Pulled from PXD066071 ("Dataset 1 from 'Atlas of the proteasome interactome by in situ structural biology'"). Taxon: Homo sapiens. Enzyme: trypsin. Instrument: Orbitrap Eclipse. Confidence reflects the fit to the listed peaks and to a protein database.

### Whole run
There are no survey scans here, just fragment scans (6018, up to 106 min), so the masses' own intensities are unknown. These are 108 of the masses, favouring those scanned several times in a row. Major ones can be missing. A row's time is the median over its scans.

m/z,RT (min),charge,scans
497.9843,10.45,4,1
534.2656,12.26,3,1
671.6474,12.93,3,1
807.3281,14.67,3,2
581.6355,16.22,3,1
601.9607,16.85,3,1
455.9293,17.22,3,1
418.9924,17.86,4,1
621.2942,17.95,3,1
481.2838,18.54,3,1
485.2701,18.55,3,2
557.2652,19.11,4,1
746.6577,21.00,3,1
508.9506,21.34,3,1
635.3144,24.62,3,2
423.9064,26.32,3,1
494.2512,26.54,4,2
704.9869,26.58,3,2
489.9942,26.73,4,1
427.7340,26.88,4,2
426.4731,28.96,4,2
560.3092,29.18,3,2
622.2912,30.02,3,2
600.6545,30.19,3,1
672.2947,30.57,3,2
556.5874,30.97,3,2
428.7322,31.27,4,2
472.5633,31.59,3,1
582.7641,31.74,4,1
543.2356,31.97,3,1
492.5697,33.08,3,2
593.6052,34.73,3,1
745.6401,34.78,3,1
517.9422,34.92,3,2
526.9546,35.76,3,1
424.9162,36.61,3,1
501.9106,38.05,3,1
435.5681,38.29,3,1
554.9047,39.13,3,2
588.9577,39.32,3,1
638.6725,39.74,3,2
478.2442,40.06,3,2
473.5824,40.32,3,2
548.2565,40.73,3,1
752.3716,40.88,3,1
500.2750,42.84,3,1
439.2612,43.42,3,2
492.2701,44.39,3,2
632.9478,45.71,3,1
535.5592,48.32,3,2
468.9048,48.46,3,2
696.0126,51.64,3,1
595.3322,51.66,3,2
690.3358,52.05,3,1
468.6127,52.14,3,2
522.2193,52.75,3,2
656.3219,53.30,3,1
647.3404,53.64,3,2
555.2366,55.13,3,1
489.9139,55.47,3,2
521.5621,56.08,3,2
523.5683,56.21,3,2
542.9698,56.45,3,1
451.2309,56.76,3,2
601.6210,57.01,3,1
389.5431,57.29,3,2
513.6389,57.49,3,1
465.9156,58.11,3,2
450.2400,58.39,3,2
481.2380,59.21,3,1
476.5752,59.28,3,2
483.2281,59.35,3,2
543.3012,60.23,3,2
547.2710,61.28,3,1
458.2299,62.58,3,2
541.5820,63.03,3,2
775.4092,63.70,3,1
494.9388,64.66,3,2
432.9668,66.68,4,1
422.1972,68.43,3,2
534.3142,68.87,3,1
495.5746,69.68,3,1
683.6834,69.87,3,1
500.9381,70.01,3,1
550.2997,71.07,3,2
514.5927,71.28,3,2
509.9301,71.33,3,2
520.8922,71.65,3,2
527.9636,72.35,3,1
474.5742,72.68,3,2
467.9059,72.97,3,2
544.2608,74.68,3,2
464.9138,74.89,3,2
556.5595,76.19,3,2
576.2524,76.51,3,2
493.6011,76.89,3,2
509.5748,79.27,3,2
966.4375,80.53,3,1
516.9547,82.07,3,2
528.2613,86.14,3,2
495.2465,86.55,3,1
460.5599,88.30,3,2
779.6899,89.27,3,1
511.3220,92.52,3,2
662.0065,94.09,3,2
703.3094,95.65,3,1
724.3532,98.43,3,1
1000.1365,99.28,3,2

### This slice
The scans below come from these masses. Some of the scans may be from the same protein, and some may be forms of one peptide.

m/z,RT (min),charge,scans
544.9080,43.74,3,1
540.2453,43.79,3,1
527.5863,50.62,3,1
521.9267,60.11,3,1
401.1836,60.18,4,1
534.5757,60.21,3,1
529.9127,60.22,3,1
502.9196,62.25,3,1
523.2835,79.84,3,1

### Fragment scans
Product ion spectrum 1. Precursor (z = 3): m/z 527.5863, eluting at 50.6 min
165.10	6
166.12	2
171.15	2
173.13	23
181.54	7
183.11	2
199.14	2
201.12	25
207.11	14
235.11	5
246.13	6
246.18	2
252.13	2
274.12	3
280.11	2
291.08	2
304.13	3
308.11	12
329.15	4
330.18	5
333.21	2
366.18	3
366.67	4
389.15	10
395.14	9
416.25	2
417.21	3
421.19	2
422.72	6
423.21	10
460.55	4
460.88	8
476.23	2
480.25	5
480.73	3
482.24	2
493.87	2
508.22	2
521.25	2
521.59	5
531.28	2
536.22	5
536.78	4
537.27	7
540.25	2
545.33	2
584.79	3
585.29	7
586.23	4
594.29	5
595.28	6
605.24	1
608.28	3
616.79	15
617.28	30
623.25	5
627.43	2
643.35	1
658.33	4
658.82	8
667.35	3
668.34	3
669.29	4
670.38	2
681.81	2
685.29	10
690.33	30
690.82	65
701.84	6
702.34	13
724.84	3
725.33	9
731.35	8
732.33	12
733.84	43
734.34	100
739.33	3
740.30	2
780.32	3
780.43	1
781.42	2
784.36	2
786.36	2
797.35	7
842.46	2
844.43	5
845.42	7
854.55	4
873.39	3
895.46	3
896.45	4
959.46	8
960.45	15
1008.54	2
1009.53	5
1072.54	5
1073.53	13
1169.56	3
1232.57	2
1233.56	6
Identified fragments: 173.13 a2; 183.11 b2-H2O; 201.12 b2; 207.11 internal SF-CO; 235.11 internal SF; 246.13 internal C[Carbamidomethyl]L-CO; 246.18 y2; 274.12 internal C[Carbamidomethyl]L; 280.11 internal FC[Carbamidomethyl]-CO; 308.11 internal FC[Carbamidomethyl]; 330.18 b3-H2O; 333.21 y3; 366.18 internal DIH; 366.67 y6 2+; 389.15 internal C[Carbamidomethyl]LD; 395.14 internal SFC[Carbamidomethyl]; 416.25 y4-CH4SO; 421.19 internal FC[Carbamidomethyl]L; 423.21 y7 2+; 460.88 y11 3+; 480.25 y4; 480.73 y8 2+; 508.22 b4; 521.59 parent-H2O 3+; 531.28 y5-CH4SO; 536.22 internal FC[Carbamidomethyl]LD; 537.27 y9 2+; 585.29 y10-CH4SO 2+; 595.28 y5; 608.28 y10-H2O 2+; 617.28 y10 2+; 658.82 y11-CH4SO 2+; 668.34 y6-CH4SO; 681.81 y11-H2O 2+; 690.82 y11 2+; 702.34 y12-CH4SO 2+; 725.33 y12-H2O 2+; 732.33 y6; 734.34 y12 2+; 781.42 y7-CH4SO; 845.42 y7; 896.45 y8-CH4SO; 960.45 y8; 1009.53 y9-CH4SO; 1073.53 y9; 1169.56 y10-CH4SO; 1233.56 y10
Possible identities:
1. ISFC[Carbamidomethyl]LDIHN[Deamidated]M[Oxidation]SVK - 95%
Source protein: 26S proteasome non-ATPase regulatory subunit 3 (PSMD3, O43242)

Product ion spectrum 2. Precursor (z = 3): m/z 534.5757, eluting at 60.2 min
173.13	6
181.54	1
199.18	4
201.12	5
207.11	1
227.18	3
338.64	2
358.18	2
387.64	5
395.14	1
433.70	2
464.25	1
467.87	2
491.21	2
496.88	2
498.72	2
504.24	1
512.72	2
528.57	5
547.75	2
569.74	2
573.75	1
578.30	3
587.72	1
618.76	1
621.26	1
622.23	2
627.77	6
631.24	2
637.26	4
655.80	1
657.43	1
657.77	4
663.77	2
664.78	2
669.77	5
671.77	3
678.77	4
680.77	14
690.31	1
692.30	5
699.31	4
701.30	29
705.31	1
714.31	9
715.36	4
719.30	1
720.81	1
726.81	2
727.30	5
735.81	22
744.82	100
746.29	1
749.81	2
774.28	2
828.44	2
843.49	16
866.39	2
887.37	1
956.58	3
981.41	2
Relative to scan 1, the neutral mass is about 20.97 Da heavier. The peaks in common include that scan's b2. Shifted by that mass, divided by the ion's charge: scan 1's y8 to 981.41, y8 2+ to 491.21, y9 2+ to 547.75, y10 2+ to 627.77, y11 2+ to 701.30.
Identified fragments: 173.13 a2; 201.12 b2; 358.18 y6 2+; 395.14 internal SFC[Carbamidomethyl]; 464.25 y4; 467.87 y11 3+; 491.21 y8 2+; 496.88 y12 3+; 512.72 b8 2+; 528.57 parent-H2O 3+; 547.75 y9 2+; 569.74 b9 2+; 578.30 y5; 618.76 y10-H2O 2+; 627.77 y10 2+; 669.77 b11-H2O 2+; 678.77 b11 2+; 692.30 y11-H2O 2+; 701.30 y11 2+; 715.36 y6; 719.30 b12-H2O 2+; 735.81 y12-H2O 2+; 744.82 y12 2+; 746.29 a6; 774.28 b6; 828.44 y7; 887.37 b7; 981.41 y8
Possible identities:
1. ISFC[Carbamidomethyl]LDIHNMSVK and a calcium ion in place of two protons (+37.947 Da), position not fixed by the fragments - 90%
Source protein: 26S proteasome non-ATPase regulatory subunit 3 (PSMD3, O43242)

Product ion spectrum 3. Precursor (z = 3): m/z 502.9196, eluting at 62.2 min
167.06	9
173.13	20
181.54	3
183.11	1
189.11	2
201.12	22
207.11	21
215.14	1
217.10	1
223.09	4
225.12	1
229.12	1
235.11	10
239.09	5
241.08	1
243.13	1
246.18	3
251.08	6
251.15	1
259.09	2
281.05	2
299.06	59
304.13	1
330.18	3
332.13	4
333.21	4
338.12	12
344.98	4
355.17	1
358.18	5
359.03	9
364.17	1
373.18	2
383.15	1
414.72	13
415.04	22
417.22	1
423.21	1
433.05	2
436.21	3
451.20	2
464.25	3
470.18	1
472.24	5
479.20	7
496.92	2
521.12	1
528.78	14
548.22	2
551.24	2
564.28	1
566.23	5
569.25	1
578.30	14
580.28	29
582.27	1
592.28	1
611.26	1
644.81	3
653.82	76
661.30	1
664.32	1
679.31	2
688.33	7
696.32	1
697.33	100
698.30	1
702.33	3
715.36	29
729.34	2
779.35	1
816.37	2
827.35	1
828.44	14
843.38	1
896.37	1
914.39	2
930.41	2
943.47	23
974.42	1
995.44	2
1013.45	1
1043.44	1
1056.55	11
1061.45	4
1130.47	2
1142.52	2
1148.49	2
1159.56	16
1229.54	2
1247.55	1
Compared with scan 2, the neutral mass is about 94.97 Da lighter. The peaks in common include scan 2's b2, y4, y5, y6, y6 2+ and y7. Shifted by that mass, divided by the ion's charge: that scan's b6 to 679.31, y10 2+ to 580.28, y11 2+ to 653.82, y11 3+ to 436.21, y12 2+ to 697.33.
Identified fragments: 173.13 a2; 183.11 b2-H2O; 189.11 internal CL-CO; 201.12 b2; 207.11 internal SF-CO; 217.10 internal CL; 223.09 internal FC-CO; 229.12 internal LD; 235.11 internal SF; 246.18 y2; 251.08 internal FC; 251.15 internal IH; 330.18 b3-H2O; 332.13 internal CLD; 333.21 y3; 338.12 internal SFC; 358.18 y6 2+; 364.17 internal FCL; 383.15 internal HNM; 414.72 y7 2+; 423.21 a4; 436.21 y11 3+; 451.20 b4; 464.25 y4; 470.18 internal HNMS; 472.24 y8 2+; 479.20 internal FCLD; 496.92 parent-H2O 3+; 528.78 y9 2+; 564.28 b5; 578.30 y5; 580.28 y10 2+; 644.81 y11-H2O 2+; 653.82 y11 2+; 661.30 b6-H2O; 679.31 b6; 688.33 y12-H2O 2+; 697.33 y12 2+; 715.36 y6; 828.44 y7; 943.47 y8; 1056.55 y9; 1159.56 y10
Possible identities:
1. ISFCLDIHNMSVK - 99%
Source protein: 26S proteasome non-ATPase regulatory subunit 3 (PSMD3, O43242)

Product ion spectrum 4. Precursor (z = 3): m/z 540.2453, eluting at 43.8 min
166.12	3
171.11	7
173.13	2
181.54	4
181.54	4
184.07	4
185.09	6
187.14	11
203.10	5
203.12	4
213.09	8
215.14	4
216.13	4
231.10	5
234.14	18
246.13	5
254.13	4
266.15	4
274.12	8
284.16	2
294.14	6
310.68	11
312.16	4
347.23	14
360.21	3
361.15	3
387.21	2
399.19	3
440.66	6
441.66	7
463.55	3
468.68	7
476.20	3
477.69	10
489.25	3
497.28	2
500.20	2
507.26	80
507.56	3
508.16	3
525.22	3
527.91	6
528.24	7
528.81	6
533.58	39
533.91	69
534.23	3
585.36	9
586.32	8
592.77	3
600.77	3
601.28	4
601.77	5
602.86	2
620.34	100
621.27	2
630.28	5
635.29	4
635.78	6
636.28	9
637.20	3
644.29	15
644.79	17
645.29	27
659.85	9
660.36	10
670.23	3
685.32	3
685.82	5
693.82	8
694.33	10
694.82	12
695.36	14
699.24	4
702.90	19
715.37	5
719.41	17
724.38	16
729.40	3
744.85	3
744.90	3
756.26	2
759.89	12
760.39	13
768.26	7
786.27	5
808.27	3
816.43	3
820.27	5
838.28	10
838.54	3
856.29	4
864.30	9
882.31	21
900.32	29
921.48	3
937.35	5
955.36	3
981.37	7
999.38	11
Identified fragments: 203.10 a2; 213.09 b2-H2O; 216.13 y2-H2O; 231.10 b2; 234.14 y2; 246.13 internal LC[Carbamidomethyl]-CO; 254.13 y4 2+; 274.12 internal LC[Carbamidomethyl]; 310.68 y5 2+; 312.16 b3-H2O; 347.23 y3; 360.21 y6 2+; 361.15 internal C[Carbamidomethyl]LS; 387.21 internal LC[Carbamidomethyl]L; 399.19 b4-H2O; 463.55 y12 3+; 489.25 y4-H2O; 507.26 y4; 528.24 y9-H2O 2+; 592.77 y10-H2O 2+; 601.77 y10 2+; 620.34 y5; 636.28 y11-H2O 2+; 645.29 y11 2+; 685.82 y12-H2O 2+; 694.82 y12 2+; 699.24 b6; 719.41 y6; 768.26 b7-H2O; 786.27 b7; 816.43 y7-NH3; 882.31 b8-H2O; 900.32 b8; 981.37 b9-H2O; 999.38 b9
Possible identities:
1. ETVSEESNVLC[Carbamidomethyl]LSK and an aluminium ion in place of three protons (+23.958 Da), position not fixed by the fragments - 90%
Source protein: Elongation factor 2 (EEF2, P13639)

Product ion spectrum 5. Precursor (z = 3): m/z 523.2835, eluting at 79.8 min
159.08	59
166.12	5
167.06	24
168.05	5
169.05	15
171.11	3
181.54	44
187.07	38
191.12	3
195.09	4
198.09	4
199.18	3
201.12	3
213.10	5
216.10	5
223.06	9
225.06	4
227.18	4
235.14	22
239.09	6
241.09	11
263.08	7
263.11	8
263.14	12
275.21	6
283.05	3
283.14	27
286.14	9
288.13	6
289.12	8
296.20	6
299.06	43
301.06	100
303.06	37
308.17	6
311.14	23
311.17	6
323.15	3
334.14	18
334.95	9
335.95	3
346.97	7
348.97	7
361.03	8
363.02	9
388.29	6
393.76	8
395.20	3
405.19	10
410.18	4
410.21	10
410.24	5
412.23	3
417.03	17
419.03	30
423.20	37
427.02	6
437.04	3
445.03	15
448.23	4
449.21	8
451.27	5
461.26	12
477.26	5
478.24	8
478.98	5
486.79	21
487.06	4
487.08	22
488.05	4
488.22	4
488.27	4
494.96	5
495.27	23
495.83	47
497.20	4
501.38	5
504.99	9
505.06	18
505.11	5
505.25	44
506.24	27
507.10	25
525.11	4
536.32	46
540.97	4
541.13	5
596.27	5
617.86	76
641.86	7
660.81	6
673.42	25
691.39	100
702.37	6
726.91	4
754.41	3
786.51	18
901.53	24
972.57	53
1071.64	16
Identified fragments: 159.08 a2; 187.07 b2; 275.21 y2; 286.14 internal VAD; 334.14 b3; 388.29 y3; 393.76 y7 2+; 410.21 internal FYV; 451.27 y8 2+; 461.26 y12 3+; 486.79 y9 2+; 497.20 b4; 501.38 y4; 536.32 y10 2+; 596.27 b5; 617.86 y11 2+; 673.42 y6; 691.39 y12 2+; 702.37 b13-H2O 2+; 726.91 y13 2+; 786.51 y7; 901.53 y8; 972.57 y9; 1071.64 y10
Possible identities:
1. DAFYVADLGDILKK - 99%
Source protein: Ornithine decarboxylase (ODC1, P11926)

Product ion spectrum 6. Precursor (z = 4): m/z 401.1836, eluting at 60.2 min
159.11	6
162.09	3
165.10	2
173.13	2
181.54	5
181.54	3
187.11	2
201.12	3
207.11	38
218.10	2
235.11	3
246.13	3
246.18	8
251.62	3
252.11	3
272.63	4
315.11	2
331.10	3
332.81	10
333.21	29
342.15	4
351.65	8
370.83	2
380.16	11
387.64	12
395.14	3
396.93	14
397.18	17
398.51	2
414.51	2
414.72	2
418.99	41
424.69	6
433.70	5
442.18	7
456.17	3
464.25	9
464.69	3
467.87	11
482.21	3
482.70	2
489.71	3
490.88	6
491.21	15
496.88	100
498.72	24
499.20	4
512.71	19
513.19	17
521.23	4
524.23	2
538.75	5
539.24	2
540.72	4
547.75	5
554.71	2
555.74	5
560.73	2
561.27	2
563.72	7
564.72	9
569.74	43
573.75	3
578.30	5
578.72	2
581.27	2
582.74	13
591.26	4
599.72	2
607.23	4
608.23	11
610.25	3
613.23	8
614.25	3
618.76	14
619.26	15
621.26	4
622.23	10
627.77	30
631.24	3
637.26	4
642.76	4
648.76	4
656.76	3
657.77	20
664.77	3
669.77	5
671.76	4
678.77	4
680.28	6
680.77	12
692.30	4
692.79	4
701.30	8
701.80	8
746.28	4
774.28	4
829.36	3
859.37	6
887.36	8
Same neutral mass as scan 2, at another charge and at about the same time. Recurring here: scan 2's y4, y5, y8 2+, y9 2+, y10 2+, y11 2+, y11 3+ and y12 3+.
Identified fragments: 159.11 internal SV-CO; 173.13 a2; 187.11 internal SV; 201.12 b2; 207.11 internal SF-CO; 235.11 internal SF; 246.18 y2; 252.11 internal HN; 333.21 y3; 395.14 internal SFC[Carbamidomethyl]; 396.93 parent-NH3 4+; 397.18 parent-NH3 4+ iso1; 414.72 y7 2+; 464.25 y4; 467.87 y11 3+; 482.21 y8-H2O 2+; 482.70 y8-NH3 2+; 491.21 y8 2+; 496.88 y12 3+; 512.71 b8 2+; 538.75 y9-H2O 2+; 539.24 y9-NH3 2+; 547.75 y9 2+; 560.73 b9-H2O 2+; 561.27 y5-NH3; 569.74 b9 2+; 578.30 y5; 618.76 y10-H2O 2+; 619.26 y10-NH3 2+; 627.77 y10 2+; 669.77 b11-H2O 2+; 678.77 b11 2+; 692.30 y11-H2O 2+; 692.79 y11-NH3 2+; 701.30 y11 2+; 701.80 y11 2+ iso1; 746.28 a6; 774.28 b6; 859.37 a7; 887.36 b7
Possible identities:
1. ISFC[Carbamidomethyl]LDIHNMSVK + a calcium ion in place of two protons (+37.947 Da) (site open) - 90%
Source protein: 26S proteasome non-ATPase regulatory subunit 3 (PSMD3, O43242)

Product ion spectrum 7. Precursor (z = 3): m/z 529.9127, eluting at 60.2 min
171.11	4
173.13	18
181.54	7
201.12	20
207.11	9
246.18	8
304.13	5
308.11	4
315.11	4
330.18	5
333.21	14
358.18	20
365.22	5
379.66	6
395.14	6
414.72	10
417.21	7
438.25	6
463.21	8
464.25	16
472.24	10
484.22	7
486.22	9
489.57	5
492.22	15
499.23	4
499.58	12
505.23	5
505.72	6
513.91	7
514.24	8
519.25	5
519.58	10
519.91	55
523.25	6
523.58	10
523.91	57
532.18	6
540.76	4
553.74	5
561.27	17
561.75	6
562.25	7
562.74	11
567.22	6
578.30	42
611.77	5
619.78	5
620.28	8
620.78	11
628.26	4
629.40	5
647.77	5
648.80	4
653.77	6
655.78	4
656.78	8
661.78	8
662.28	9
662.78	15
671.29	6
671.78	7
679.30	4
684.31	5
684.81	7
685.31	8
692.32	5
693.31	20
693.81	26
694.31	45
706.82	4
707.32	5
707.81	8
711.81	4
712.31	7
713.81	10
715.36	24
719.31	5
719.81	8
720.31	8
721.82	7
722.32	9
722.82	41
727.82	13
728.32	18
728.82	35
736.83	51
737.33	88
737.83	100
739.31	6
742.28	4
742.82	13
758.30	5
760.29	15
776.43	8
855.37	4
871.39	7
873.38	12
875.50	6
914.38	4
Against scan 3, this peptide measures about 80.98 Da heavier. The peaks in common include scan 3's b2, y2, y3, y4, y5, y6, y6 2+ and y7 2+. Moved by the same mass, divided by the ion's charge: scan 3's b6 to 760.29, y10 2+ to 620.78, y11 2+ to 694.31, y11 3+ to 463.21, y12 2+ to 737.83.
Identified fragments: 173.13 a2; 201.12 b2; 246.18 y2; 308.11 internal FC[Carbamidomethyl]; 330.18 b3-H2O; 333.21 y3; 358.18 y6 2+; 395.14 internal SFC[Carbamidomethyl]; 414.72 y7 2+; 463.21 y11 3+; 464.25 y4; 484.22 y8 2+; 492.22 y12 3+; 505.72 b8 2+; 523.91 parent-H2O 3+; 540.76 y9 2+; 553.74 b9-H2O 2+; 561.27 y5-NH3; 562.74 b9 2+; 578.30 y5; 611.77 y10-H2O 2+; 620.78 y10 2+; 628.26 b10 2+; 662.78 b11-H2O 2+; 671.78 b11 2+; 685.31 y11-H2O 2+; 694.31 y11 2+; 712.31 b12-H2O 2+; 715.36 y6; 728.82 y12-H2O 2+; 737.83 y12 2+; 742.28 b6-H2O; 760.29 b6; 855.37 b7-H2O; 873.38 b7
Possible identities:
1. ISFC[Carbamidomethyl]LDIHNMSVK plus an aluminium ion in place of three protons (+23.958 Da), site not determined - 90%
Source protein: 26S proteasome non-ATPase regulatory subunit 3 (PSMD3, O43242)

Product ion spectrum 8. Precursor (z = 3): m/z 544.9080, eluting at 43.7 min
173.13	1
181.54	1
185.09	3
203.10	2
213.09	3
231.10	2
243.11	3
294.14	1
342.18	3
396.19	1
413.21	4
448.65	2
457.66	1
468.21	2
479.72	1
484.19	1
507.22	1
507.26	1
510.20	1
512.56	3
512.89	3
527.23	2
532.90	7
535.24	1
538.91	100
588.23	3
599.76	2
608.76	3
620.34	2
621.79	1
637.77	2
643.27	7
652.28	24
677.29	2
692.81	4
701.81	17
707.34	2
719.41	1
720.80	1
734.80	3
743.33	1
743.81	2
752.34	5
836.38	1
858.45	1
Compared with scan 4, this peptide measures about 13.99 Da heavier. Recurring here: scan 4's b2, y4, y5 and y6. Moved by the same mass, divided by the ion's charge: scan 4's y10 2+ to 608.76, y11 2+ to 652.28, y12 2+ to 701.81, y12 3+ to 468.21.
Identified fragments: 203.10 a2; 213.09 b2-H2O; 231.10 b2; 468.21 y12 3+; 507.26 y4; 538.91 parent-H2O 3+; 599.76 y10-H2O 2+; 608.76 y10 2+; 620.34 y5; 643.27 y11-H2O 2+; 652.28 y11 2+; 692.81 y12-H2O 2+; 701.81 y12 2+; 719.41 y6; 743.33 y13-H2O 2+; 752.34 y13 2+
Possible identities:
1. ETVSEESNVLC[Carbamidomethyl]LSK plus a calcium ion in place of two protons (+37.947 Da), site not determined - 90%
Source protein: Elongation factor 2 (EEF2, P13639)

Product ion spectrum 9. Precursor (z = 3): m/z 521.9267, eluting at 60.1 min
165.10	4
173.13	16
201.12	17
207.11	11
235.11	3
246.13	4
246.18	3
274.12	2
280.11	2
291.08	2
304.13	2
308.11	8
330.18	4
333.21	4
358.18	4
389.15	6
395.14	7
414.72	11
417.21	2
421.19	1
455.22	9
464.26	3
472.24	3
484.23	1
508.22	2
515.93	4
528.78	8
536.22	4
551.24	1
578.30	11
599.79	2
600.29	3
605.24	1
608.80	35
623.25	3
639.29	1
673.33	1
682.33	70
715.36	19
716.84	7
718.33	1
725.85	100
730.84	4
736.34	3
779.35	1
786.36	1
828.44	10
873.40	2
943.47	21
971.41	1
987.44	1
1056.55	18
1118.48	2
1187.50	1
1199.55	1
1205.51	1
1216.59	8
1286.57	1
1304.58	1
Relative to scan 3, this peptide measures about 57.02 Da heavier. The peaks in common include that scan's y6, y6 2+, y7, y7 2+, y8, y8 2+, y9 and y9 2+. Shifted by that mass, divided by the ion's charge: scan 3's b4 to 508.22, b6 to 736.34, y10 to 1216.59, y10 2+ to 608.80, y11 2+ to 682.33.
Identified fragments: 173.13 a2; 201.12 b2; 207.11 internal SF-CO; 235.11 internal SF; 246.13 internal C[Carbamidomethyl]L-CO; 246.18 y2; 274.12 internal C[Carbamidomethyl]L; 280.11 internal FC[Carbamidomethyl]-CO; 308.11 internal FC[Carbamidomethyl]; 330.18 b3-H2O; 333.21 y3; 358.18 y6 2+; 389.15 internal C[Carbamidomethyl]LD; 395.14 internal SFC[Carbamidomethyl]; 414.72 y7 2+; 421.19 internal FC[Carbamidomethyl]L; 455.22 y11 3+; 464.26 y4; 472.24 y8 2+; 484.23 y12 3+; 508.22 b4; 515.93 parent-H2O 3+; 528.78 y9 2+; 536.22 internal FC[Carbamidomethyl]LD; 578.30 y5; 599.79 y10-H2O 2+; 600.29 y10-NH3 2+; 608.80 y10 2+; 673.33 y11-H2O 2+; 682.33 y11 2+; 715.36 y6; 716.84 y12-H2O 2+; 718.33 b6-H2O; 725.85 y12 2+; 736.34 b6; 828.44 y7; 943.47 y8; 1056.55 y9; 1199.55 y10-NH3; 1216.59 y10
Possible identities:
1. ISFC[Carbamidomethyl]LDIHNMSVK - 99%
Source protein: 26S proteasome non-ATPase regulatory subunit 3 (PSMD3, O43242)

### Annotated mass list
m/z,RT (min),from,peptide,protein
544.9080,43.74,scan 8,"ETVSEESNVLC[Carbamidomethyl]LSK and a calcium ion in place of two protons (+37.947 Da), position not fixed by the fragments",EEF2
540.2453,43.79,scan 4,"ETVSEESNVLC[Carbamidomethyl]LSK and an aluminium ion in place of three protons (+23.958 Da), position not fixed by the fragments",EEF2
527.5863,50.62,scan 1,ISFC[Carbamidomethyl]LDIHN[Deamidated]M[Oxidation]SVK,PSMD3
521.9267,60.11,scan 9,ISFC[Carbamidomethyl]LDIHNMSVK,PSMD3
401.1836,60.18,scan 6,ISFC[Carbamidomethyl]LDIHNMSVK with a calcium ion in place of two protons (+37.947 Da); the site is not settled,PSMD3
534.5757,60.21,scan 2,"ISFC[Carbamidomethyl]LDIHNMSVK, carrying a calcium ion in place of two protons (+37.947 Da) at an undetermined site",PSMD3
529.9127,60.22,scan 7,"ISFC[Carbamidomethyl]LDIHNMSVK plus an aluminium ion in place of three protons (+23.958 Da), site not determined",PSMD3
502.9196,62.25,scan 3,ISFCLDIHNMSVK,PSMD3
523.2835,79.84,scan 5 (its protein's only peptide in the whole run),DAFYVADLGDILKK,ODC1 (rests on one peptide)